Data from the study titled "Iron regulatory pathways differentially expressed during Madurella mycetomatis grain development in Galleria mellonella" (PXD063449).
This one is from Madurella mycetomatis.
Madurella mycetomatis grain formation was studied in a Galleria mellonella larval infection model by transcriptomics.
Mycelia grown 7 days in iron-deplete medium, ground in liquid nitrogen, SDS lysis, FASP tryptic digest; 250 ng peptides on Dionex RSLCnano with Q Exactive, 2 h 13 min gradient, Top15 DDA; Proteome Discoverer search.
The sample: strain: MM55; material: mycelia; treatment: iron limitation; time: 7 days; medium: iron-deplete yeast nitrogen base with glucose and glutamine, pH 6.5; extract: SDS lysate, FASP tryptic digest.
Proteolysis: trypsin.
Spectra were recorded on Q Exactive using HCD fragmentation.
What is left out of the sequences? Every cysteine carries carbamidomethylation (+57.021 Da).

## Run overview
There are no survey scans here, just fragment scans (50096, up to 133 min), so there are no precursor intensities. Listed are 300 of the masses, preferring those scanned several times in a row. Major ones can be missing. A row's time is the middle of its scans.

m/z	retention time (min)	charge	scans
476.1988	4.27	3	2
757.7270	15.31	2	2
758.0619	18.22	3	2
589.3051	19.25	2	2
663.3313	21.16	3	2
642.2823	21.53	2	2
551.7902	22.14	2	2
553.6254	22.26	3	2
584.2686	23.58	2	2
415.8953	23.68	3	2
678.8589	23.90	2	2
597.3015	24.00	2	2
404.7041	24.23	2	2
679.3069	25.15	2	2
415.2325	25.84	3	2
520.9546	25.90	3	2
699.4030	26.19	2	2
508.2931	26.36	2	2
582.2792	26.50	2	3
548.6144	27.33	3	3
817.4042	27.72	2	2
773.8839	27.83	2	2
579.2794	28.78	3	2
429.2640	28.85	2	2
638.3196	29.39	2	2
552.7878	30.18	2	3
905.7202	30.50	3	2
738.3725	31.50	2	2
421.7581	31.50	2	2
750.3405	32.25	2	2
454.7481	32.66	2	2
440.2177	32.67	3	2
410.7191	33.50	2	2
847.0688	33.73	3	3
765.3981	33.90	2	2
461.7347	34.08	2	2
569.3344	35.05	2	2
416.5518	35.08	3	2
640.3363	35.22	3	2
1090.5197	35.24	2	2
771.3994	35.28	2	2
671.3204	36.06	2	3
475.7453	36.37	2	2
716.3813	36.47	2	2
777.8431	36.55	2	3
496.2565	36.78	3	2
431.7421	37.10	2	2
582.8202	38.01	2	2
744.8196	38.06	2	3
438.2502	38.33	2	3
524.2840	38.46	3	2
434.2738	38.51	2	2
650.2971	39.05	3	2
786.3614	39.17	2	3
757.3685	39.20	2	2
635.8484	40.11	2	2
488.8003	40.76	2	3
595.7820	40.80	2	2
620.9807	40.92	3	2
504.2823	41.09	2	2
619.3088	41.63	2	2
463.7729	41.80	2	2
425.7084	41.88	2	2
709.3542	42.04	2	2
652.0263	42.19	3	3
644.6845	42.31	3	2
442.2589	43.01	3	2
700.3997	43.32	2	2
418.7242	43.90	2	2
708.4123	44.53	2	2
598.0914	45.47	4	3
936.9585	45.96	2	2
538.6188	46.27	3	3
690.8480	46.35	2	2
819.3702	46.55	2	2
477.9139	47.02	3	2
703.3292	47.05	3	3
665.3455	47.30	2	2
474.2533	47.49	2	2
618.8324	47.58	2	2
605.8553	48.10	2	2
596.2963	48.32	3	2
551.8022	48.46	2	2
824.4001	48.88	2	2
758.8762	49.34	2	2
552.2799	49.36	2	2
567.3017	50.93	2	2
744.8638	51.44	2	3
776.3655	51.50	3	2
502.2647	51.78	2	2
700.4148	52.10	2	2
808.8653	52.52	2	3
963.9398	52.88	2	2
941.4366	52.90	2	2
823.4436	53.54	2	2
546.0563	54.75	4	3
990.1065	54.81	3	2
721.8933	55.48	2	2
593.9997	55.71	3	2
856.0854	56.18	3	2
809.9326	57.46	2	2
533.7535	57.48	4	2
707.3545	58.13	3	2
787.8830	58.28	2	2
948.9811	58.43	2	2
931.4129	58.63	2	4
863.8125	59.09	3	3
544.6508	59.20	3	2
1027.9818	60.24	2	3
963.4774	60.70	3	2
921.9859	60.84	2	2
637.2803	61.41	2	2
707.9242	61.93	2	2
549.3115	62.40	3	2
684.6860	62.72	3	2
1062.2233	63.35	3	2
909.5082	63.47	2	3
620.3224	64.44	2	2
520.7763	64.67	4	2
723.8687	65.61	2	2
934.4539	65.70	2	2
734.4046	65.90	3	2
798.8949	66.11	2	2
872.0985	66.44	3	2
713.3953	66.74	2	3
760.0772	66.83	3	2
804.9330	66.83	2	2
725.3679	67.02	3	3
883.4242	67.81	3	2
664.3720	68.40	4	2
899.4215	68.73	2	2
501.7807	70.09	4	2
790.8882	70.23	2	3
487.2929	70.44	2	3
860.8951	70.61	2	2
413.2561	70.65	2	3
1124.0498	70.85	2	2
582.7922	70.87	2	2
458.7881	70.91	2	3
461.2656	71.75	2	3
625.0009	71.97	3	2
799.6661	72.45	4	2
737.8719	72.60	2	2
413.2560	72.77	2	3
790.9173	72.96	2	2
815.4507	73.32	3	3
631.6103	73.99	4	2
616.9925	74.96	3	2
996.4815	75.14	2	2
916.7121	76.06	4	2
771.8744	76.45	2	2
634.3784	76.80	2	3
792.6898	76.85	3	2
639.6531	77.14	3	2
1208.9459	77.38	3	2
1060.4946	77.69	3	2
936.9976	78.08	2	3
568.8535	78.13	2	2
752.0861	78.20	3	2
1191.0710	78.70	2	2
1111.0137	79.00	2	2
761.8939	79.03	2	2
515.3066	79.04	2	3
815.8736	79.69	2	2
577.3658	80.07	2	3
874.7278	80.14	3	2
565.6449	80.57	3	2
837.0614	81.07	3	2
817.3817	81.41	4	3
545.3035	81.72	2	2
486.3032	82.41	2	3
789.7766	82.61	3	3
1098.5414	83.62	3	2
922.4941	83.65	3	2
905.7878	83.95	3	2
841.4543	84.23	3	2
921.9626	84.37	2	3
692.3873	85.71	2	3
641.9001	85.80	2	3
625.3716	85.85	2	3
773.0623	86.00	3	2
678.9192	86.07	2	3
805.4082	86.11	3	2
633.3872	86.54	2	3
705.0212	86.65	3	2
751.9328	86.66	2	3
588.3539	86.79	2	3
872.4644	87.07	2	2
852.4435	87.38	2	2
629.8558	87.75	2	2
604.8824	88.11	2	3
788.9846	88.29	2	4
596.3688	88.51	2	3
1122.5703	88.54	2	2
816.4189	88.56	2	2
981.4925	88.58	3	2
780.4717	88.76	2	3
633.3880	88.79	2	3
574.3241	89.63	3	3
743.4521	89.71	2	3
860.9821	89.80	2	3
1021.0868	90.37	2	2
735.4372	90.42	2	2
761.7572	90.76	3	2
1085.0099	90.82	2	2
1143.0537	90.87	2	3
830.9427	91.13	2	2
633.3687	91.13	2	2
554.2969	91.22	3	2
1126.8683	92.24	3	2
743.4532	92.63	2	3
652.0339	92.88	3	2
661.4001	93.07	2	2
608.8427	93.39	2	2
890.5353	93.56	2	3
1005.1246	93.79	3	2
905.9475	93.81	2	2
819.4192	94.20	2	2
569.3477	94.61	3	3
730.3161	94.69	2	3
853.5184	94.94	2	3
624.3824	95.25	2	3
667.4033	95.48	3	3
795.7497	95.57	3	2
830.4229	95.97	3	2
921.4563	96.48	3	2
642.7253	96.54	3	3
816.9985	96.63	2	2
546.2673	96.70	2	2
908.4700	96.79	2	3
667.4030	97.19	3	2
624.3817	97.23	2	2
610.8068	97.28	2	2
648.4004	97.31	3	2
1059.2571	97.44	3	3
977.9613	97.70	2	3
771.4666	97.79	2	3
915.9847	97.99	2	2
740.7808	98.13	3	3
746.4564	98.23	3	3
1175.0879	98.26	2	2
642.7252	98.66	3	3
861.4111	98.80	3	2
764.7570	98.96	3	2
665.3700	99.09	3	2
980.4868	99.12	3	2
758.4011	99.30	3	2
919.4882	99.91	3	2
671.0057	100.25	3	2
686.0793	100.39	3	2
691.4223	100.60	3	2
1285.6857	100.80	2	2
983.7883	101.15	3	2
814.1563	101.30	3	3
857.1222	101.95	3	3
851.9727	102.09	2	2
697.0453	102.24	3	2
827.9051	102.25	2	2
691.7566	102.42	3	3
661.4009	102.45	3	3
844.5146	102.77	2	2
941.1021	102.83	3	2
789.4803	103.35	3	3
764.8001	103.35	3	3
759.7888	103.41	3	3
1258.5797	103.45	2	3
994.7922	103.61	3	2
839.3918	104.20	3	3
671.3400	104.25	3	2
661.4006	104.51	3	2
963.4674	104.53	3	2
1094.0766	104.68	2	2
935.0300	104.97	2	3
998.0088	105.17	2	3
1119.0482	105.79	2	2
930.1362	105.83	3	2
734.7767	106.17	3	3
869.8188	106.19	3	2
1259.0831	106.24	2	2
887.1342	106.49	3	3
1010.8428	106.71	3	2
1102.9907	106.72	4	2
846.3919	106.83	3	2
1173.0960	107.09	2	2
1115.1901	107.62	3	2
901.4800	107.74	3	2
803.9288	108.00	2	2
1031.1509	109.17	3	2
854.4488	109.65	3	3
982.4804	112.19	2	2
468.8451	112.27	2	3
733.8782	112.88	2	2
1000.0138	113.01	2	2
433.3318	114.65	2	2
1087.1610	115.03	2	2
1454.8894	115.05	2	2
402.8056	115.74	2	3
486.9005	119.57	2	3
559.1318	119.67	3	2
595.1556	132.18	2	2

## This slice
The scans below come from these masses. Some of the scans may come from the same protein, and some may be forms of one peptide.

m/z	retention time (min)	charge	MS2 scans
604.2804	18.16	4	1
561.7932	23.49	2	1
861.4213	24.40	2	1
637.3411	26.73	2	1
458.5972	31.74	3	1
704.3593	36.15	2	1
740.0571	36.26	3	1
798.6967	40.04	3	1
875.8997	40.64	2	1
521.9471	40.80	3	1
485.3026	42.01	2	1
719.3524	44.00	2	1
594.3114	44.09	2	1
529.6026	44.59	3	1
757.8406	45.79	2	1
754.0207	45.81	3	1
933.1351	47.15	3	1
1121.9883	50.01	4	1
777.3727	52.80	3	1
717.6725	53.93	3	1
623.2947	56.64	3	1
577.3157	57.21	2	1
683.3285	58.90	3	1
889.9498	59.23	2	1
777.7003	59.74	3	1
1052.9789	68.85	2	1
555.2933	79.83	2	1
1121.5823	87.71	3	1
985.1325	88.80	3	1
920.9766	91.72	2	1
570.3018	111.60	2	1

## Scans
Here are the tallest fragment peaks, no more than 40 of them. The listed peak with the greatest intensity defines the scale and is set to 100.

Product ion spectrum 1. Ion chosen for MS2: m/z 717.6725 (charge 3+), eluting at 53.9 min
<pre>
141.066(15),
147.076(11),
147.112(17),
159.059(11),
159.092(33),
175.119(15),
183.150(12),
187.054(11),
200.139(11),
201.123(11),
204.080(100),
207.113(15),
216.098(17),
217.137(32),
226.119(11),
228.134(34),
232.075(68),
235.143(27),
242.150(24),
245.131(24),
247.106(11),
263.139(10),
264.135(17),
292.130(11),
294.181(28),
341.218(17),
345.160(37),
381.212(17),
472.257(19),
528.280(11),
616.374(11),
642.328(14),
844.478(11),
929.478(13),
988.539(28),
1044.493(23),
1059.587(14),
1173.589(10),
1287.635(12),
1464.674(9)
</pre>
Ion assignments:
| m/z | ion |
|---|---|
| 147.112 | y(1) +K |
| 294.181 | y(2) +F |
| 381.212 | y(3) +S |
| 528.280 | y(4) +F |
| 642.328 | y(5) +N |
| 929.478 | y(8) +SSL |
| 1044.493 | y(9) +D |
| 1287.635 | y(11) +DK |
| 232.075 | b(2) +CA |
| 345.160 | b(3) +I |
| 204.080 | a(2) |
| 200.139 | internal-LN-CO |
| 201.123 | internal-SL |
| 228.134 | internal-LN |
| 235.143 | internal-YV-CO |
| 242.150 | internal-IQ |
| 263.139 | internal-YV |
| 264.135 | internal-QY-CO |
| 292.130 | internal-QY |
Assignment: CAIQYVEDKDSSLNFSFK [0.99]

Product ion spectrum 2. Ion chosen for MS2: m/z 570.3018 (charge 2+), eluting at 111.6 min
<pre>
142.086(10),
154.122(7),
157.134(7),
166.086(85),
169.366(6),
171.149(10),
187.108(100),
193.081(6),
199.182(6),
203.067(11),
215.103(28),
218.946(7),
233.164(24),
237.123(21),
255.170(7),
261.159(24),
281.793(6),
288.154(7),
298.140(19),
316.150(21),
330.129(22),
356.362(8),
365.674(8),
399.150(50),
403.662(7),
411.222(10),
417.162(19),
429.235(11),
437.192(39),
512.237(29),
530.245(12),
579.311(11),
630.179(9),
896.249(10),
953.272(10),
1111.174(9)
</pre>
Ion assignments:
| m/z | ion |
|---|---|
| 166.086 | y(1) +F |
| 237.123 | y(2) +A |
| 215.103 | b(2) +DV |
| 330.129 | b(3) +D |
| 417.162 | b(4) +S |
| 530.245 | b(5) +I |
| 399.150 | b(4)-H2O |
| 512.237 | b(5)-H2O |
| 187.108 | a(2) |
| 203.067 | internal-DS |
| 233.164 | internal-IF-CO |
| 261.159 | internal-IF |
| 298.140 | internal-DSI-H2O |
| 316.150 | internal-DSI |
| 429.235 | internal-DSII |
Assignment: DVDSIIFIAF [0.99]

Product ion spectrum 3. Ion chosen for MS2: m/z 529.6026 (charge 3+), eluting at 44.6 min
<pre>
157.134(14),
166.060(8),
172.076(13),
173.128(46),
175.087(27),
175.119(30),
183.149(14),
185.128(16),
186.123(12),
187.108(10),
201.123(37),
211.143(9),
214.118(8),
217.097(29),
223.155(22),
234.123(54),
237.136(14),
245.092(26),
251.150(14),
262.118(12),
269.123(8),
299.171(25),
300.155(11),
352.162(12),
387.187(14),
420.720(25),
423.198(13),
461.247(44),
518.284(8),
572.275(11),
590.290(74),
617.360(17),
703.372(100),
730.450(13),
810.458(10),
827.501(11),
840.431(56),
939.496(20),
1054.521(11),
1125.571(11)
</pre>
Ion assignments:
| m/z | ion |
|---|---|
| 175.119 | y(1) +R |
| 461.247 | y(4) +GTQ |
| 590.290 | y(5) +E |
| 703.372 | y(6) +I |
| 840.431 | y(7) +H |
| 420.720 | y(7)++ |
| 939.496 | y(8) +V |
| 1054.521 | y(9) +D |
| 1125.571 | y(10) +A |
| 262.118 | b(2) +NF |
| 572.275 | y(5)-H2O |
| 245.092 | b(2)-NH3 |
| 234.123 | a(2) |
| 157.134 | internal-LA-CO |
| 173.128 | internal-SL-CO |
| 185.128 | internal-LA |
| 201.123 | internal-SL |
| 223.155 | internal-HI-CO |
| 237.136 | internal-VH |
| 251.150 | internal-HI |
| 300.155 | internal-LAD |
| 352.162 | internal-DVH |
| 387.187 | internal-SLAD |
| 423.198 | internal-ADVH |
Assignment: NFSLADVHIEGTQR [0.99]

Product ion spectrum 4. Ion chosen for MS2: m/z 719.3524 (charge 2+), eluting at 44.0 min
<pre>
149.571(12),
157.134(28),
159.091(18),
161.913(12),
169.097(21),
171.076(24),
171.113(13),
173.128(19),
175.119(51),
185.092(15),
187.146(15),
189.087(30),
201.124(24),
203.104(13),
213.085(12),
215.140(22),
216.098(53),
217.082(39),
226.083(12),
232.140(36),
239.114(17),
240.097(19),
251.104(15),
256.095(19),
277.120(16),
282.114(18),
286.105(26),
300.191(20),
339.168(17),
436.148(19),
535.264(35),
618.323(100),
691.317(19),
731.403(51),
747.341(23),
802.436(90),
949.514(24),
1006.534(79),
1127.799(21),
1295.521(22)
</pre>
Ion assignments:
| m/z | ion |
|---|---|
| 175.119 | y(1) +R |
| 232.140 | y(2) +G |
| 618.323 | y(6) |
| 731.403 | y(7) +I |
| 802.436 | y(8) +A |
| 949.514 | y(9) +F |
| 1006.534 | y(10) +G |
| 217.082 | b(2) +TD |
| 286.105 | b(3)-H2O |
| 189.087 | a(2) |
| 171.113 | internal-IG |
| 173.128 | internal-SI-CO |
| 201.124 | internal-SI |
| 216.098 | internal-SQ |
Assignment: TDSQGFAIGSIEGR [0.99]

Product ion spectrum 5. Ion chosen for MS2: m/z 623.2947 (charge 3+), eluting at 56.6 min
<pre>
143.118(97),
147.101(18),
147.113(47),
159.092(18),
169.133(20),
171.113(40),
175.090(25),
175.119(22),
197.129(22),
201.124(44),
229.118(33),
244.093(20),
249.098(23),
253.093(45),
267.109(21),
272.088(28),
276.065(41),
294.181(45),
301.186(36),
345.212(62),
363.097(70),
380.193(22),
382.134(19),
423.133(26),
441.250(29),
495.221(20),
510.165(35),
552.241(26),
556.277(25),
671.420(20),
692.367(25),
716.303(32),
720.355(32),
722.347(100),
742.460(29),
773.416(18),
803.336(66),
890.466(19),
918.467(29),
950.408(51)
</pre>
Ion assignments:
| m/z | ion |
|---|---|
| 147.113 | y(1) +K |
| 294.181 | y(2) +F |
| 441.250 | y(3) +F |
| 556.277 | y(4) +D |
| 716.303 | y(5) +C |
| 803.336 | y(6) +S |
| 950.408 | y(7) +F |
| 171.113 | b(2) +AV |
| 722.347 | b(7) |
| 918.467 | b(9) +PV |
| 143.118 | a(2) |
| 169.133 | internal-PV-CO |
| 197.129 | internal-PV |
| 249.098 | internal-EH-H2O |
| 253.093 | internal-HD |
| 267.109 | internal-EH |
| 276.065 | internal-CD |
| 363.097 | internal-SCD |
| 380.193 | internal-IEH |
| 382.134 | internal-EHD |
| 423.133 | internal-CDF |
| 495.221 | internal-IEHD |
| 510.165 | internal-FSCD |
Assignment: AVIEHDGPVFSCDFFK [0.99]

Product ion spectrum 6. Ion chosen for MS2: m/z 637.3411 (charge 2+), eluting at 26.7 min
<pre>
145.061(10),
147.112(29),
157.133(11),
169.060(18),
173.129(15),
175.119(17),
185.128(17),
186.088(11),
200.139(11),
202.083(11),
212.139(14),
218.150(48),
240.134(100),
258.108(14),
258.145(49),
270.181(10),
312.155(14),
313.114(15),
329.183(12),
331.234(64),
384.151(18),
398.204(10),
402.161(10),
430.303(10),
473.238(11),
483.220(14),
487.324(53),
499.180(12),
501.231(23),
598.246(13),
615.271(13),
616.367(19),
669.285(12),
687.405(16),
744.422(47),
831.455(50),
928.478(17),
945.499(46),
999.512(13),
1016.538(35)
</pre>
Ion assignments:
| m/z | ion |
|---|---|
| 147.112 | y(1) +K |
| 218.150 | y(2) +A |
| 331.234 | y(3) +L |
| 430.303 | y(4) +V |
| 487.324 | y(5) +G |
| 616.367 | y(6) +E |
| 687.405 | y(7) +A |
| 744.422 | y(8) +G |
| 831.455 | y(9) +S |
| 945.499 | y(10) +N |
| 1016.538 | y(11) +A |
| 145.061 | b(2) +GS |
| 258.145 | b(3) +I |
| 329.183 | b(4) +A |
| 200.139 | y(2)-H2O |
| 928.478 | y(10)-NH3 |
| 999.512 | y(11)-NH3 |
| 240.134 | b(3)-H2O |
| 157.133 | internal-IA-CO |
| 185.128 | internal-IA |
| 186.088 | internal-AN |
| 202.083 | internal-NS |
| 258.108 | internal-GAE |
| 270.181 | internal-GVL |
Assignment: GSIANSGAEGVLAK [0.99]

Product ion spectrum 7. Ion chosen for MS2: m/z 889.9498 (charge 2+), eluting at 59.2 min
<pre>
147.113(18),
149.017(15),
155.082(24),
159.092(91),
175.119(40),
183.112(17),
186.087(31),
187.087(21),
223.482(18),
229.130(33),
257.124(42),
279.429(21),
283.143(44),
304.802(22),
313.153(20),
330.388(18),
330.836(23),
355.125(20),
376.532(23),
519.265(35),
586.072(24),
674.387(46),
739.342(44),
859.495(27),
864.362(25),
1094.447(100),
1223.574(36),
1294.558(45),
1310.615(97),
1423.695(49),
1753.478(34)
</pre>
Ion assignments:
| m/z | ion |
|---|---|
| 175.119 | y(1) +R |
| 674.387 | y(6) |
| 1223.574 | y(11) |
| 1310.615 | y(12) +S |
| 1423.695 | y(13) +L |
| 186.087 | b(3) +GAG |
| 257.124 | b(4) +A |
| 229.130 | a(4) |
Assignment: GAGAVLSFETGDVALSER [0.90]

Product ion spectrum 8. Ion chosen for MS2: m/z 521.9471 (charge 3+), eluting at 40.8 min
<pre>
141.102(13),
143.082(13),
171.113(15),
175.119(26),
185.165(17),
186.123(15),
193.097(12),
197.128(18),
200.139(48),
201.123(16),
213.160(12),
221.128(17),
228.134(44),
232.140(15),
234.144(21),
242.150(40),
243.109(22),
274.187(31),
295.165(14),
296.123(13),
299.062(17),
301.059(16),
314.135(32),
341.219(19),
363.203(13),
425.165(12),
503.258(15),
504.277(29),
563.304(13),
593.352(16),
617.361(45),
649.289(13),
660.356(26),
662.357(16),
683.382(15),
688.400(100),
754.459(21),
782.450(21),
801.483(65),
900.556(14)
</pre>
Ion assignments:
| m/z | ion |
|---|---|
| 234.144 | y(2) +SK |
| 563.304 | y(5) +TDI |
| 660.356 | y(6) +P |
| 662.357 | b(6) |
| 221.128 | a(2) |
Assignment: TFKDLGIEPTDISK [0.90]

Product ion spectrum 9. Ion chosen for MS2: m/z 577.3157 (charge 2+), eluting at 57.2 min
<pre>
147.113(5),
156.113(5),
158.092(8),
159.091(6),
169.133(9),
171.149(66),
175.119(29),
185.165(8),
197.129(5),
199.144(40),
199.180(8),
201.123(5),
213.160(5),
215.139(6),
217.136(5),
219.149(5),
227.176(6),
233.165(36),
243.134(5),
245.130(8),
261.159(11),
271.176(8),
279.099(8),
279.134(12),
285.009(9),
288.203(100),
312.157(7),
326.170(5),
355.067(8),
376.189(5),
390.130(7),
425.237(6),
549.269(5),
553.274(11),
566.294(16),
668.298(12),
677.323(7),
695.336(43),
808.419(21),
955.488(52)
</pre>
Ion assignments:
| m/z | ion |
|---|---|
| 175.119 | y(1) +R |
| 288.203 | y(2) +L |
| 566.294 | y(4) +YD |
| 695.336 | y(5) +E |
| 808.419 | y(6) +I |
| 955.488 | y(7) +F |
| 199.144 | b(2) +VV |
| 158.092 | y(1)-NH3 |
| 271.176 | y(2)-NH3 |
| 549.269 | y(4)-NH3 |
| 677.323 | y(5)-H2O |
| 171.149 | a(2) |
| 215.139 | internal-IE-CO |
| 233.165 | internal-FI-CO |
| 243.134 | internal-IE |
| 261.159 | internal-FI |
| 279.099 | internal-YD |
Assignment: VVFIEYDLR [0.99]

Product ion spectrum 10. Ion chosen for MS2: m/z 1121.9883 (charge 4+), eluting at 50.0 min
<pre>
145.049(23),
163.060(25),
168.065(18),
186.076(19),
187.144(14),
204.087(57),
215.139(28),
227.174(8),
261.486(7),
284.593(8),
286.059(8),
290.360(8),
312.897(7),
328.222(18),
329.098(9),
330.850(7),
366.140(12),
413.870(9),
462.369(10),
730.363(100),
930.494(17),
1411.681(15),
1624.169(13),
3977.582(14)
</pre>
Ion assignments: none made
Assignment: unassigned

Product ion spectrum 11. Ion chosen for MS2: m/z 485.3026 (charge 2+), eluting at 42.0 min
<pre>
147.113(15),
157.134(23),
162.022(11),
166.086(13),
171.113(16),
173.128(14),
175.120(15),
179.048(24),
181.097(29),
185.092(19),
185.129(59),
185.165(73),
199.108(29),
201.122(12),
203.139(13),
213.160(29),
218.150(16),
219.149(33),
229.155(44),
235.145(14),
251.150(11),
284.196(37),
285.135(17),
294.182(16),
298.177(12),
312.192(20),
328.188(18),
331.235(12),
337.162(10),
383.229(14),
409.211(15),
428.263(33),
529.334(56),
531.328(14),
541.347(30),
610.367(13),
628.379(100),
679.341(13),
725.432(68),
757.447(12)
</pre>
Ion assignments:
| m/z | ion |
|---|---|
| 147.113 | y(1) +K |
| 218.150 | y(2) +A |
| 331.235 | y(3) +I |
| 529.334 | y(5) +PT |
| 757.447 | y(7) +DI |
| 213.160 | b(2) +IV |
| 328.188 | b(3) +D |
| 201.122 | y(2)-NH3 |
| 185.165 | a(2) |
| 294.182 | internal-IPT-H2O |
| 312.192 | internal-IPT |
| 383.229 | internal-PTIA |
Assignment: IVDIPTIAK [0.99]

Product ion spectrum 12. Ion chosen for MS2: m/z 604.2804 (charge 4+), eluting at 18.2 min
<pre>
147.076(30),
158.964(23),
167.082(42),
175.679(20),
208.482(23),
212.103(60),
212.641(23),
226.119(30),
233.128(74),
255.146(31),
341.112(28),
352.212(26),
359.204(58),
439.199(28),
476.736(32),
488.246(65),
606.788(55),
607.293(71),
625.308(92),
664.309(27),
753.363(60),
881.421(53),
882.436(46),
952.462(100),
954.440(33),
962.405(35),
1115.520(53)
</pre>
Ion assignments:
| m/z | ion |
|---|---|
| 359.204 | y(3) +SPR |
| 488.246 | y(4) +E |
| 625.308 | y(5) +H |
| 753.363 | y(6) +Q |
| 881.421 | y(7) +Q |
| 952.462 | y(8) +A |
| 476.736 | y(8)++ |
| 1115.520 | y(9) +Y |
| 606.788 | y(10)++ +P |
| 439.199 | b(8)++ |
| 255.146 | y(2)-NH3 |
| 607.293 | y(5)-H2O |
| 147.076 | a(2) |
| 212.103 | internal-NP |
Assignment: SSDKDKTDNPNPYAQQHESPR [0.90]

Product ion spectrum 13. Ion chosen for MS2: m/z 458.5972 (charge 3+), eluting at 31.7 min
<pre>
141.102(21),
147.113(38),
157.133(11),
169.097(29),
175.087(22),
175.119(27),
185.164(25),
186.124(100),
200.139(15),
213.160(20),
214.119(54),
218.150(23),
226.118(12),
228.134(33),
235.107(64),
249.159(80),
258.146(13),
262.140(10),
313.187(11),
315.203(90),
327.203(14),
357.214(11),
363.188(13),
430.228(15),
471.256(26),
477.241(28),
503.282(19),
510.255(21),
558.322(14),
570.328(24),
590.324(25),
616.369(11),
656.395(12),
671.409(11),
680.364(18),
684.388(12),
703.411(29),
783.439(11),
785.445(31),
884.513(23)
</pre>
Ion assignments:
| m/z | ion |
|---|---|
| 147.113 | y(1) +K |
| 218.150 | y(2) +A |
| 315.203 | y(3) +P |
| 430.228 | y(4) +D |
| 558.322 | y(5) +K |
| 671.409 | y(6) +L |
| 785.445 | y(7) +N |
| 884.513 | y(8) +V |
| 200.139 | y(2)-H2O |
| 327.203 | y(6)-H2O++ |
| 249.159 | a(2) |
| 313.187 | internal-NVV |
| 357.214 | internal-LKD |
| 471.256 | internal-NLKD |
Assignment: YINVVNLKDPAK [0.99]

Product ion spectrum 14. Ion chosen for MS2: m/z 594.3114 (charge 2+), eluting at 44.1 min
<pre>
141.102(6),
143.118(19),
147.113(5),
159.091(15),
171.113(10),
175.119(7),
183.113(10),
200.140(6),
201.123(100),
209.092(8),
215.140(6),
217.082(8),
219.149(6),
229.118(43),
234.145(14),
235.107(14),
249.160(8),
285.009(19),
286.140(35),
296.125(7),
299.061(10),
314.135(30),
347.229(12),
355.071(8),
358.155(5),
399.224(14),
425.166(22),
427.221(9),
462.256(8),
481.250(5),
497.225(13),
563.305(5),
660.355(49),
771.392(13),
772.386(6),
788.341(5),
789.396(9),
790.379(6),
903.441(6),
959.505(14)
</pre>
Against scan 8, the neutral mass is about 376.21 Da lighter. Shared peaks include scan 8's y(2), y(5) and y(6). Shifted by that mass: that scan's b(6) to 286.140 (b(3) here).
Ion assignments:
| m/z | ion |
|---|---|
| 147.113 | y(1) +K |
| 234.145 | y(2) +S |
| 347.229 | y(3) +I |
| 462.256 | y(4) +D |
| 563.305 | y(5) +T |
| 660.355 | y(6) +P |
| 789.396 | y(7) +E |
| 959.505 | y(9) +GI |
| 229.118 | b(2) +DL |
| 286.140 | b(3) +G |
| 399.224 | b(4) +I |
| 771.392 | y(7)-H2O |
| 201.123 | a(2) |
| 143.118 | internal-LG-CO |
| 171.113 | internal-LG |
| 217.082 | internal-TD |
| 296.125 | internal-PTD-H2O |
| 314.135 | internal-PTD |
| 427.221 | internal-PTDI |
Assignment: DLGIEPTDISK [0.99]

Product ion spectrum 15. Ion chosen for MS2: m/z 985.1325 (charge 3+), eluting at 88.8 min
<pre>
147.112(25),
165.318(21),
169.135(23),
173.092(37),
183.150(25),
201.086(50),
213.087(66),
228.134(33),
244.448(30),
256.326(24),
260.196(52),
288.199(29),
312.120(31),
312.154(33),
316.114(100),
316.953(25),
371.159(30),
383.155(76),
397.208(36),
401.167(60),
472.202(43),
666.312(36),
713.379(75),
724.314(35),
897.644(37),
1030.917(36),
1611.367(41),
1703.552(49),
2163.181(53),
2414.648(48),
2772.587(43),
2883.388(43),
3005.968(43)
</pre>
Ion assignments: none made
Assignment: no reliable match

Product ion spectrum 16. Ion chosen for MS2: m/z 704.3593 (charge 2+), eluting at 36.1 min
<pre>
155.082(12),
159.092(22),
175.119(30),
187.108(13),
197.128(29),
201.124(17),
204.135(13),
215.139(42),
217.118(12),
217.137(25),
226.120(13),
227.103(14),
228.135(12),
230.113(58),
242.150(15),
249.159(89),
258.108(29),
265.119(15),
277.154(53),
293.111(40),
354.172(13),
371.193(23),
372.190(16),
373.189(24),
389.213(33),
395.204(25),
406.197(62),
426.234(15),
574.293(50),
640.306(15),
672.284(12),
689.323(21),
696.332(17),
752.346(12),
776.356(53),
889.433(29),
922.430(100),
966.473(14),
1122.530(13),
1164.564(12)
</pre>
Ion assignments:
| m/z | ion |
|---|---|
| 204.135 | y(2) +GK |
| 389.213 | y(4) +GQ |
| 574.293 | y(6) +GQ |
| 689.323 | y(7) +N[Deamidated] |
| 776.356 | y(8) +S |
| 889.433 | y(9) +L |
| 277.154 | b(2) +IY |
| 406.197 | b(3) +E |
| 187.108 | y(2)-NH3 |
| 372.190 | y(4)-NH3 |
| 672.284 | y(7)-NH3 |
| 249.159 | a(2) |
Assignment: IYEILSN[Deamidated]GQGQGK [0.99]

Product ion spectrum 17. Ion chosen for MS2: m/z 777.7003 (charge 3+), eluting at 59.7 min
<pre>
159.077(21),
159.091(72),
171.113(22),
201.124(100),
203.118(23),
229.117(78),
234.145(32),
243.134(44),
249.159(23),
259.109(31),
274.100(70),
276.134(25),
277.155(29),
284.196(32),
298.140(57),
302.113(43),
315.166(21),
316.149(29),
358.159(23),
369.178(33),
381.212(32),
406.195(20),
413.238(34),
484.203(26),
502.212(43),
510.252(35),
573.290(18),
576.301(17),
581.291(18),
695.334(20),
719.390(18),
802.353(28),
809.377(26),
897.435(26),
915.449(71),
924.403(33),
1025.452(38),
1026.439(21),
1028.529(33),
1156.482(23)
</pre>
Ion assignments:
| m/z | ion |
|---|---|
| 234.145 | y(2) +SK |
| 381.212 | y(3) +F |
| 510.252 | y(4) +E |
| 581.291 | y(5) +A |
| 695.334 | y(6) +N |
| 809.377 | y(7) +N |
| 924.403 | y(8) +D |
| 1025.452 | y(9) +T |
| 1156.482 | y(10) +M |
| 802.353 | b(8) |
| 915.449 | b(9) +I |
| 1028.529 | b(10) +L |
| 897.435 | b(9)-H2O |
| 159.077 | a(2) |
Assignment: AN[Deamidated]GVKDESILFMTDNNAEFSK [0.95]

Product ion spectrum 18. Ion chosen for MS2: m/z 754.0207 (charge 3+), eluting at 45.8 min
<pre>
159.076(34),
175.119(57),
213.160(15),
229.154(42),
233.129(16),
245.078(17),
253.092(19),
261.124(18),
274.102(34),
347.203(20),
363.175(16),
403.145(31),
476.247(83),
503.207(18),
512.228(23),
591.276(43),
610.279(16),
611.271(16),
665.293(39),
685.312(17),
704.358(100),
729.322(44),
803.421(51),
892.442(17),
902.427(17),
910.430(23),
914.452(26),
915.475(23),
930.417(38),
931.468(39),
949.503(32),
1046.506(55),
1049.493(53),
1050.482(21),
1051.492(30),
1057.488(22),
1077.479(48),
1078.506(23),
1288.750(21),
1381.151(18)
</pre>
Ion assignments:
| m/z | ion |
|---|---|
| 175.119 | y(1) +R |
| 347.203 | y(3) +TA |
| 476.247 | y(4) +E |
| 591.276 | y(5) +D |
| 704.358 | y(6) +I |
| 803.421 | y(7) +V |
| 931.468 | y(8) +Q |
| 1046.506 | y(9) +D |
| 1051.492 | y(17)++ |
| 159.076 | b(2) +SA |
| 274.102 | b(3) +D |
| 403.145 | b(4) +E |
| 930.417 | b(8) |
| 1077.479 | b(9) +F |
| 665.293 | b(11)++ +HD |
| 729.322 | b(12)++ +Q |
| 914.452 | y(8)-NH3 |
| 1078.506 | y(18)-NH3++ |
| 1049.493 | a(9) |
| 213.160 | internal-VI |
| 245.078 | internal-DE |
| 253.092 | internal-HD |
Assignment: SADEIEREFHDQVIDETAR [0.99]

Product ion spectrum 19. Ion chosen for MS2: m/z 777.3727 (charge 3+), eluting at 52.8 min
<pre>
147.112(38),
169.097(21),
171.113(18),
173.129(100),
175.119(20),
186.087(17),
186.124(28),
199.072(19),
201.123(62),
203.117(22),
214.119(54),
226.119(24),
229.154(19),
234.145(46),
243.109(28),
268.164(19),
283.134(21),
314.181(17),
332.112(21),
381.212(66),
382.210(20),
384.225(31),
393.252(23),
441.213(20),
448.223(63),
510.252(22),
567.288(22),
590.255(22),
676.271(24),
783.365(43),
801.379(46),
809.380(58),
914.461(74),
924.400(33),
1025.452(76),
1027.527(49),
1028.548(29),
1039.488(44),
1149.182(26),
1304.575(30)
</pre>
Relative to scan 17, the neutral mass is about 0.98 Da lighter. Shared peaks include scan 17's y(2), y(3), y(4), y(7), y(8) and y(9). Shifted by that mass: that scan's b(8) to 801.379, b(9) to 914.461, b(10) to 1027.527.
Ion assignments:
| m/z | ion |
|---|---|
| 147.112 | y(1) +K |
| 234.145 | y(2) +S |
| 381.212 | y(3) +F |
| 510.252 | y(4) +E |
| 809.380 | y(7) +NNA |
| 924.400 | y(8) +D |
| 1025.452 | y(9) +T |
| 186.087 | b(2) +AN |
| 243.109 | b(3) +G |
| 801.379 | b(8) |
| 914.461 | b(9) +I |
| 1027.527 | b(10) +L |
| 567.288 | b(6)-H2O |
| 783.365 | b(8)-H2O |
| 173.129 | internal-SI-CO |
| 201.123 | internal-SI |
Assignment: ANGVKDESILFMTDNNAEFSK [0.99]

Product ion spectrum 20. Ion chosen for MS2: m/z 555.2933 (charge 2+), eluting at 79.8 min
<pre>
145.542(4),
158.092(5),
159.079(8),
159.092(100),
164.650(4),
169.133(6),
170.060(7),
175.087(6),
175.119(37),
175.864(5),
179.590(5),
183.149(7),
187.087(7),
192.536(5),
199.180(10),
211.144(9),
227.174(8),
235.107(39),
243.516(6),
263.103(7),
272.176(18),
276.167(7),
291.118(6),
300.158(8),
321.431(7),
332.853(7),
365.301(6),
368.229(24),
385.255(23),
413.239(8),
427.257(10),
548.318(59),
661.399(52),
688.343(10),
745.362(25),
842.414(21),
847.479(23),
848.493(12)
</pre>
Ion assignments:
| m/z | ion |
|---|---|
| 175.119 | y(1) +R |
| 385.255 | y(3) +PL |
| 548.318 | y(4) +Y |
| 661.399 | y(5) +I |
| 847.479 | y(6) +W |
| 263.103 | b(2) +DF |
| 158.092 | y(1)-NH3 |
| 368.229 | y(3)-NH3 |
| 235.107 | a(2) |
| 183.149 | internal-PL-CO |
| 211.144 | internal-PL |
| 159.092 | imm(W) |
Assignment: DFWIYPLR [0.99]

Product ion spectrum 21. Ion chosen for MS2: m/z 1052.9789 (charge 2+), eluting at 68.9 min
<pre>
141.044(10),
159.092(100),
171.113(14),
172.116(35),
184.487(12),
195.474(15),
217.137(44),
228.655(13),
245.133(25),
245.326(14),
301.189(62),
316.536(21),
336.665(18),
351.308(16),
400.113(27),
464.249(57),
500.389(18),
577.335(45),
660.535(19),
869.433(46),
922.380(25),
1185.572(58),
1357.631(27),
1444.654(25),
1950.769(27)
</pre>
Ion assignments:
| m/z | ion |
|---|---|
| 301.189 | y(3) +GPK |
| 464.249 | y(4) +Y |
| 577.335 | y(5) +L |
| 869.433 | y(7) +YE |
| 1185.572 | y(10) +SQT |
| 245.133 | b(2) +ML |
| 217.137 | a(2) |
| 159.092 | imm(W) |
Assignment: MLWDDSTASQTYELYGPK [0.90]

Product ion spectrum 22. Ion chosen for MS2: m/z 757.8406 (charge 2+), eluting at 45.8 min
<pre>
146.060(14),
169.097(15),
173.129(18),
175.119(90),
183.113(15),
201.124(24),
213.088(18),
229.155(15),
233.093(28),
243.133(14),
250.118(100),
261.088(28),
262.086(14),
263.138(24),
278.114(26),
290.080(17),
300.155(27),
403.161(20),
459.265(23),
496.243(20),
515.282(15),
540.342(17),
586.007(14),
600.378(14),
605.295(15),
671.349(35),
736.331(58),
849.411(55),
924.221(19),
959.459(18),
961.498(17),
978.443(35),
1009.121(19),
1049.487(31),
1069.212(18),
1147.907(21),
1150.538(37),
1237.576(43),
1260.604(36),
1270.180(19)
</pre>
Ion assignments:
| m/z | ion |
|---|---|
| 175.119 | y(1) +R |
| 736.331 | y(6) |
| 849.411 | y(7) +I |
| 978.443 | y(8) +E |
| 1049.487 | y(9) +A |
| 1150.538 | y(10) +T |
| 1237.576 | y(11) +S |
| 278.114 | b(2) +NY |
| 261.088 | b(2)-NH3 |
| 250.118 | a(2) |
| 173.129 | internal-IS-CO |
| 183.113 | internal-IS-H2O |
| 201.124 | internal-IS |
| 243.133 | internal-EI |
Assignment: NYSTAEISEMVDR [0.99]

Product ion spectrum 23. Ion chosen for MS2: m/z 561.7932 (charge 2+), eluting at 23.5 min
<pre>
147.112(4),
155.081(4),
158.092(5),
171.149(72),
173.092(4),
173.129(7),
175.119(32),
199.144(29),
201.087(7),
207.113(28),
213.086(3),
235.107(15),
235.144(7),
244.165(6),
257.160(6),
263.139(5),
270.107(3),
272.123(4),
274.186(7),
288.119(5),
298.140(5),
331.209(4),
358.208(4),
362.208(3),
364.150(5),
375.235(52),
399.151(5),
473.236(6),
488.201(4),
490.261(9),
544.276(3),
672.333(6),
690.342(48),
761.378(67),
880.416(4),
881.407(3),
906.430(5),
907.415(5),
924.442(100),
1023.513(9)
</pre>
Ion assignments:
| m/z | ion |
|---|---|
| 175.119 | y(1) +R |
| 274.186 | y(2) +V |
| 375.235 | y(3) +T |
| 490.261 | y(4) +D |
| 690.342 | y(6) +EA |
| 761.378 | y(7) +A |
| 924.442 | y(8) +Y |
| 1023.513 | y(9) +V |
| 199.144 | b(2) +VV |
| 362.208 | b(3) +Y |
| 158.092 | y(1)-NH3 |
| 257.160 | y(2)-NH3 |
| 358.208 | y(3)-NH3 |
| 473.236 | y(4)-NH3 |
| 672.333 | y(6)-H2O |
| 906.430 | y(8)-H2O |
| 907.415 | y(8)-NH3 |
| 544.276 | b(5)-H2O |
| 171.149 | a(2) |
| 173.092 | internal-AE-CO |
| 201.087 | internal-AE |
| 207.113 | internal-YA-CO |
| 235.107 | internal-YA |
| 235.144 | internal-VY-CO |
| 263.139 | internal-VY |
| 270.107 | internal-ADT-H2O |
| 272.123 | internal-AEA |
| 288.119 | internal-ADT |
| 364.150 | internal-YAE |
Assignment: VVYAEADTVR [0.99]

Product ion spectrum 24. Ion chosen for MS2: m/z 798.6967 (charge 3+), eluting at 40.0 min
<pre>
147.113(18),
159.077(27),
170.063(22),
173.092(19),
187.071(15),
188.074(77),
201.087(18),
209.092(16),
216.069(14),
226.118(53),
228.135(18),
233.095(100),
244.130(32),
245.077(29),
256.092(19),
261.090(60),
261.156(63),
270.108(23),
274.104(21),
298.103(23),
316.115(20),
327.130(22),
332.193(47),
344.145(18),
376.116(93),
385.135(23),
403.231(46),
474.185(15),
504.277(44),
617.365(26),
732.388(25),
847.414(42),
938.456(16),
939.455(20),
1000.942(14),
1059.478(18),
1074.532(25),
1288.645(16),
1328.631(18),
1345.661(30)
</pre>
Ion assignments:
| m/z | ion |
|---|---|
| 147.113 | y(1) +K |
| 261.156 | y(2) +N |
| 332.193 | y(3) +A |
| 403.231 | y(4) +A |
| 504.277 | y(5) +T |
| 617.365 | y(6) +L |
| 732.388 | y(7) +D |
| 847.414 | y(8) +D |
| 1074.532 | y(10) +NL |
| 1288.645 | y(12) +DV |
| 1345.661 | y(13) +G |
| 261.090 | b(2) +ME |
| 376.116 | b(3) +D |
| 244.130 | y(2)-NH3 |
| 1328.631 | y(13)-NH3 |
| 233.095 | a(2) |
| 159.077 | internal-AS |
| 173.092 | internal-TA |
| 187.071 | internal-DA |
| 201.087 | internal-AE |
| 228.135 | internal-NL |
| 245.077 | internal-ED |
| 256.092 | internal-DAS-H2O |
| 274.104 | internal-DAS |
| 298.103 | internal-EDA-H2O |
| 316.115 | internal-EDA |
| 344.145 | internal-LDD |
Assignment: MEDASAEADKGDVNLDDLTAANK at M+1 [0.99]

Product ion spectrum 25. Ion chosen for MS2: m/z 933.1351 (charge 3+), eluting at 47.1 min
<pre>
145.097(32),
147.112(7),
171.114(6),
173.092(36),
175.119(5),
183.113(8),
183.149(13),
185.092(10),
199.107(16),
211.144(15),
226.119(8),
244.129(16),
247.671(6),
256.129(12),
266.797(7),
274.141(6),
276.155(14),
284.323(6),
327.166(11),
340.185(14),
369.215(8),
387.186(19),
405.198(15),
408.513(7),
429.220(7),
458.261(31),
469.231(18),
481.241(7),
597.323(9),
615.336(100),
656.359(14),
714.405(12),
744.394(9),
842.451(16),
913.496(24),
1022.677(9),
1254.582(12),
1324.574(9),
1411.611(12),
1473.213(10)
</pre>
Ion assignments: none made
Assignment: no peptide assigned

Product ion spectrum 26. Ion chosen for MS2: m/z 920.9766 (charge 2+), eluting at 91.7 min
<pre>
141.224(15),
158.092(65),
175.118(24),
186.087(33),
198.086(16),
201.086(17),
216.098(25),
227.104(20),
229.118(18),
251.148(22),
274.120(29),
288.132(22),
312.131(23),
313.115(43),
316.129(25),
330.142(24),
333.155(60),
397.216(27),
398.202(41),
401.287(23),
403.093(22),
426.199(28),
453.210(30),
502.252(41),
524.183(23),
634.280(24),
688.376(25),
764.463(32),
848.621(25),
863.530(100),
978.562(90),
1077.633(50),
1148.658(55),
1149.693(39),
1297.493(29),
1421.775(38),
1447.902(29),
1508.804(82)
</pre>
Ion assignments:
| m/z | ion |
|---|---|
| 175.118 | y(1) +R |
| 401.287 | y(3) +II |
| 764.463 | y(6) +LSY |
| 863.530 | y(7) +V |
| 978.562 | y(8) +D |
| 1077.633 | y(9) +V |
| 1148.658 | y(10) +A |
| 1421.775 | y(13) +GSE |
| 1508.804 | y(14) +S |
| 186.087 | b(2) +NA |
| 333.155 | b(3) +F |
| 316.129 | b(3)-NH3 |
| 158.092 | a(2) |
| 201.086 | internal-EA |
Assignment: NAFSGSEAVDVLSYIIR [0.99]

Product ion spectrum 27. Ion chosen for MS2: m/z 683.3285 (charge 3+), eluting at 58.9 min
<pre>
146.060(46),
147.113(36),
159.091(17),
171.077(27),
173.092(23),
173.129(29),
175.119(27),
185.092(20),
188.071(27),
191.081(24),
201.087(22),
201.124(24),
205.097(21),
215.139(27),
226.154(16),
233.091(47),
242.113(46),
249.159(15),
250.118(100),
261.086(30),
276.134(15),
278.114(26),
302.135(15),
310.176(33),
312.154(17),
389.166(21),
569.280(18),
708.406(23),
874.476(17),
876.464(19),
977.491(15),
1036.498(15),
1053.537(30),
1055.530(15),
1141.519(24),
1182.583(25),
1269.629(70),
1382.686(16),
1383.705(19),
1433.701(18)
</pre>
Relative to scan 22, this peptide measures about 533.30 Da heavier. Recurring here: scan 22's b(2). Moved by the same mass: scan 22's y(1) to 708.406 (y(5) here), y(7) to 1382.686 (y(11) here).
Ion assignments:
| m/z | ion |
|---|---|
| 147.113 | y(1) +K |
| 310.176 | y(2) +Y |
| 708.406 | y(5) +REI |
| 1053.537 | y(8) +MVD |
| 1182.583 | y(9) +E |
| 1382.686 | y(11) +IS |
| 278.114 | b(2) +NY |
| 261.086 | b(2)-NH3 |
| 250.118 | a(2) |
| 302.135 | internal-TAE |
| 389.166 | internal-STAE |
Assignment: NYSTAEISEMVDREIYK [0.99]

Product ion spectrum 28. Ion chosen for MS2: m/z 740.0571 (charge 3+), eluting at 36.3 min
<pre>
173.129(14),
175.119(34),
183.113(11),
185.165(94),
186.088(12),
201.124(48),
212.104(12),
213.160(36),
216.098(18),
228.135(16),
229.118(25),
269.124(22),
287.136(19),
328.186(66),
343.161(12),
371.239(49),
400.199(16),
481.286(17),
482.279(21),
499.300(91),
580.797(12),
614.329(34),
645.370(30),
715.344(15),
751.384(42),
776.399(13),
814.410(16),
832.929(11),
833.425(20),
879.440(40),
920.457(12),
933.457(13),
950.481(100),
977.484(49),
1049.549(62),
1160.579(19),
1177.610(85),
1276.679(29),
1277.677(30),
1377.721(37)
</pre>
Ion assignments:
| m/z | ion |
|---|---|
| 175.119 | y(1) +R |
| 371.239 | y(3) +PV |
| 499.300 | y(4) +Q |
| 614.329 | y(5) +D |
| 751.384 | y(6) +H |
| 879.440 | y(7) +Q |
| 950.481 | y(8) +A |
| 1049.549 | y(9) +V |
| 1177.610 | y(10) +Q |
| 1276.679 | y(11) +V |
| 1377.721 | y(12) +T |
| 213.160 | b(2) +VL |
| 328.186 | b(3) +D |
| 481.286 | y(4)-H2O |
| 933.457 | y(8)-NH3 |
| 1160.579 | y(10)-NH3 |
| 580.797 | y(10)-NH3++ |
| 185.165 | a(2) |
| 173.129 | internal-TV-CO |
| 183.113 | internal-TV-H2O |
| 186.088 | internal-GQ |
| 201.124 | internal-TV |
| 216.098 | internal-NT |
| 228.135 | internal-LN |
| 229.118 | internal-LD |
| 269.124 | internal-TGQ-H2O |
| 287.136 | internal-TGQ |
| 343.161 | internal-DLN |
| 1277.677 | y(11) isotope |
Assignment: VLDLNTGQTVQVAQHDQPVR [0.99]
Further peaks fit a co-eluting peptide: YVHVSEVGNCVGSGMGGTAALR (3+, m/z 741.02): b(3) 400.199, y(7) 645.370, b(6) 715.344, b(7) 814.410, y(9) 833.425, y(10) 920.457, y(11) 977.484

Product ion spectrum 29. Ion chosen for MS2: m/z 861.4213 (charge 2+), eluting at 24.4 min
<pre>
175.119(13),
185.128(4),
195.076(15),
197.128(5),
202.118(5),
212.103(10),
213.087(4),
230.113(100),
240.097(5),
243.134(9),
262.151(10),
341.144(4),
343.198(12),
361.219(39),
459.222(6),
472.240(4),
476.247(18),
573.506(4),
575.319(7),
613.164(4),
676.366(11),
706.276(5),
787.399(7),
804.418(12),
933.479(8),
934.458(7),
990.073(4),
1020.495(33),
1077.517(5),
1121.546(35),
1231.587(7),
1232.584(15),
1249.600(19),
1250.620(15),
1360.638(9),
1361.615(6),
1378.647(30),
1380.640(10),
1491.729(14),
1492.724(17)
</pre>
Ion assignments:
| m/z | ion |
|---|---|
| 175.119 | y(1) +R |
| 262.151 | y(2) +S |
| 361.219 | y(3) +V |
| 476.247 | y(4) +D |
| 575.319 | y(5) +V |
| 676.366 | y(6) +T |
| 804.418 | y(7) +Q |
| 1020.495 | y(9) +SE |
| 1121.546 | y(10) +T |
| 1249.600 | y(11) +Q |
| 1378.647 | y(12) +E |
| 1491.729 | y(13) +I |
| 230.113 | b(2) +TQ |
| 343.198 | b(3) +I |
| 472.240 | b(4) +E |
| 459.222 | y(4)-NH3 |
| 787.399 | y(7)-NH3 |
| 1231.587 | y(11)-H2O |
| 1232.584 | y(11)-NH3 |
| 1361.615 | y(12)-NH3 |
| 212.103 | b(2)-H2O |
| 213.087 | b(2)-NH3 |
| 202.118 | a(2) |
| 243.134 | internal-IE |
| 1492.724 | y(13) isotope |
Assignment: TQIEQTSEQTVDVSR at M+1 [0.99]

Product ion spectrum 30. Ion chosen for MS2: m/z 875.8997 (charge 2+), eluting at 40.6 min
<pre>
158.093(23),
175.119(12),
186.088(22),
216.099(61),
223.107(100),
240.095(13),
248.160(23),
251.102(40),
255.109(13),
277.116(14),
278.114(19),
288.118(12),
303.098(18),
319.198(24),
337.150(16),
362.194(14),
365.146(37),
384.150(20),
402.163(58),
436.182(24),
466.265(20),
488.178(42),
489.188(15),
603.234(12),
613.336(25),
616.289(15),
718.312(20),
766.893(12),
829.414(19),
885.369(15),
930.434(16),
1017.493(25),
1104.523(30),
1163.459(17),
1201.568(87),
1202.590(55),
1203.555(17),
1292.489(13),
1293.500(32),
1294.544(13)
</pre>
Ion assignments:
| m/z | ion |
|---|---|
| 248.160 | y(2) +TK |
| 319.198 | y(3) +A |
| 466.265 | y(4) +F |
| 613.336 | y(5) +F |
| 829.414 | y(7) +SE |
| 1017.493 | y(9) +ST |
| 1104.523 | y(10) +S |
| 1201.568 | y(11) +P |
| 251.102 | b(2) +SY |
| 365.146 | b(3) +N |
| 436.182 | b(4) +A |
| 223.107 | a(2) |
| 337.150 | a(3) |
| 158.093 | internal-NA-CO |
| 186.088 | internal-NA |
| 277.116 | internal-EF |
| 278.114 | internal-YN |
Assignment: SYNANPSSTSEFFATK [0.99]

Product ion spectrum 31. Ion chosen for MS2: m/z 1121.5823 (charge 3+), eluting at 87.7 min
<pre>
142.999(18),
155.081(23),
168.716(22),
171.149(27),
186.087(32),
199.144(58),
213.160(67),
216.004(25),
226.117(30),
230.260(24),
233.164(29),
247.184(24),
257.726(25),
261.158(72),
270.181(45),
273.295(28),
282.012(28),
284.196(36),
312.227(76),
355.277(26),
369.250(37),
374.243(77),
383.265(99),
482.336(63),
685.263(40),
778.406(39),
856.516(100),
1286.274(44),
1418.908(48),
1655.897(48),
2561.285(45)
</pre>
Ion assignments:
| m/z | ion |
|---|---|
| 778.406 | y(6) |
| 199.144 | b(2) +VV |
| 312.227 | b(3) +L |
| 482.336 | b(5) +VA |
| 171.149 | a(2) |
Assignment: VVLVAVPGAFTPTCQEQHITSYLANLEQFK at M+2 [0.60] / other [0.40]

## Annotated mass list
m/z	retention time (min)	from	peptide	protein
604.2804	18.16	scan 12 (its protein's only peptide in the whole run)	SSDKDKTDNPNPYAQQHESPR	Protein transport protein SEC9 (A0A175W3K9) (rests on one peptide)
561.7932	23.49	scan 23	VVYAEADTVR	Thioredoxin peroxidase (A0A175W6X0)
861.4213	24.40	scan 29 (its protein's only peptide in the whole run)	TQIEQTSEQTVDVSR at M+1	Protein transport protein SEC9 (A0A175W3K9) (rests on one peptide)
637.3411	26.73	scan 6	GSIANSGAEGVLAK	Thioredoxin peroxidase (A0A175W6X0)
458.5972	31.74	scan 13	YINVVNLKDPAK	Nucleoporin GLE2 (A0A175VRQ5)
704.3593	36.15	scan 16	IYEILSN[Deamidated]GQGQGK	Nucleoporin GLE2 (A0A175VRQ5)
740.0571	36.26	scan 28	VLDLNTGQTVQVAQHDQPVR	Nucleoporin GLE2 (A0A175VRQ5)
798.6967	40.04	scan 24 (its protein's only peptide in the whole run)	MEDASAEADKGDVNLDDLTAANK at M+1	Protein transport protein SEC9 (A0A175W3K9) (rests on one peptide)
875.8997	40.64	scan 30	SYNANPSSTSEFFATK	NADH-ubiquinone oxidoreductase 40 kDa subunit, mitochondrial (A0A175W471)
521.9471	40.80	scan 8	TFKDLGIEPTDISK	NADH-ubiquinone oxidoreductase 40 kDa subunit, mitochondrial (A0A175W471)
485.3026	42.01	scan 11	IVDIPTIAK	Cystathionine beta-lyase (A0A150AS92)
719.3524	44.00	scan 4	TDSQGFAIGSIEGR	Nucleoporin GLE2 (A0A175VRQ5)
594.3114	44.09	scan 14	DLGIEPTDISK	NADH-ubiquinone oxidoreductase 40 kDa subunit, mitochondrial (A0A175W471)
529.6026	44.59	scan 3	NFSLADVHIEGTQR	NADH-ubiquinone oxidoreductase 40 kDa subunit, mitochondrial (A0A175W471)
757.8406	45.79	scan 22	NYSTAEISEMVDR	NADH-ubiquinone oxidoreductase 40 kDa subunit, mitochondrial (A0A175W471)
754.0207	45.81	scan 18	SADEIEREFHDQVIDETAR	NADH-ubiquinone oxidoreductase 40 kDa subunit, mitochondrial (A0A175W471)
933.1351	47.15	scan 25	unknown	-
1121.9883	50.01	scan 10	unknown	-
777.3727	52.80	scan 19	ANGVKDESILFMTDNNAEFSK	Thioredoxin peroxidase (A0A175W6X0)
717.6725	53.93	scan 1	CAIQYVEDKDSSLNFSFK	Nucleoporin GLE2 (A0A175VRQ5)
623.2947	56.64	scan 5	AVIEHDGPVFSCDFFK	Nucleoporin GLE2 (A0A175VRQ5)
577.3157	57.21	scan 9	VVFIEYDLR	NADH-ubiquinone oxidoreductase 40 kDa subunit, mitochondrial (A0A175W471)
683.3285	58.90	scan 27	NYSTAEISEMVDREIYK	NADH-ubiquinone oxidoreductase 40 kDa subunit, mitochondrial (A0A175W471)
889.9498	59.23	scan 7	GAGAVLSFETGDVALSER	Cystathionine beta-lyase (A0A150AS92)
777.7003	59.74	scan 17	AN[Deamidated]GVKDESILFMTDNNAEFSK	Thioredoxin peroxidase (A0A175W6X0)
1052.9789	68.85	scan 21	MLWDDSTASQTYELYGPK	NADH-ubiquinone oxidoreductase 40 kDa subunit, mitochondrial (A0A175W471)
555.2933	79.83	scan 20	DFWIYPLR	Rho1 guanine nucleotide exchange factor 1 (A0A175VPU6)
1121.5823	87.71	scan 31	VVLVAVPGAFTPTCQEQHITSYLANLEQFK at M+2 (uncertain)	Thioredoxin peroxidase (A0A175W6X0), if the peptide is right
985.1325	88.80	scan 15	unknown	-
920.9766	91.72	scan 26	NAFSGSEAVDVLSYIIR	Rho1 guanine nucleotide exchange factor 1 (A0A175VPU6)
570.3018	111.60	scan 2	DVDSIIFIAF	Thioredoxin peroxidase (A0A175W6X0)

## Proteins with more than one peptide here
- Scans 1, 4, 5, 13, 16 and 28: 6 peptides of Nucleoporin GLE2 (MMYC01_209150, A0A175VRQ5). These scans cover residues 59-87, 103-122, 182-193 and 213-244 of its 356 residues.
- Scans 2, 6, 17, 19 and 23: 4 peptides of Thioredoxin peroxidase (MMYC01_203964, A0A175W6X0). These scans cover residues 79-88, 100-120 and 142-165 of its 166 residues. Scan 31 may belong here too.
- Scans 3, 8, 9, 14, 18, 21, 22, 27 and 30: 9 peptides of NADH-ubiquinone oxidoreductase 40 kDa subunit, mitochondrial (MMYC01_203994, A0A175W471). These scans cover residues 98-106, 133-146, 164-179, 243-277 and 306-338 of its 376 residues.
- Scans 7 and 11: 2 peptides of Cystathionine beta-lyase (MMYC01_200112, A0A150AS92). These scans cover residues 192-200 and 334-351 of its 445 residues.
- Scans 12, 24 and 29: 3 peptides of Protein transport protein SEC9 (MMYC01_204283, A0A175W3K9). These scans cover residues 11-31, 221-235 and 269-291 of its 440 residues.
- Scans 20 and 26: 2 peptides of Rho1 guanine nucleotide exchange factor 1 (MMYC01_209407, A0A175VPU6). These scans cover residues 390-406 and 567-574 of its 1271 residues.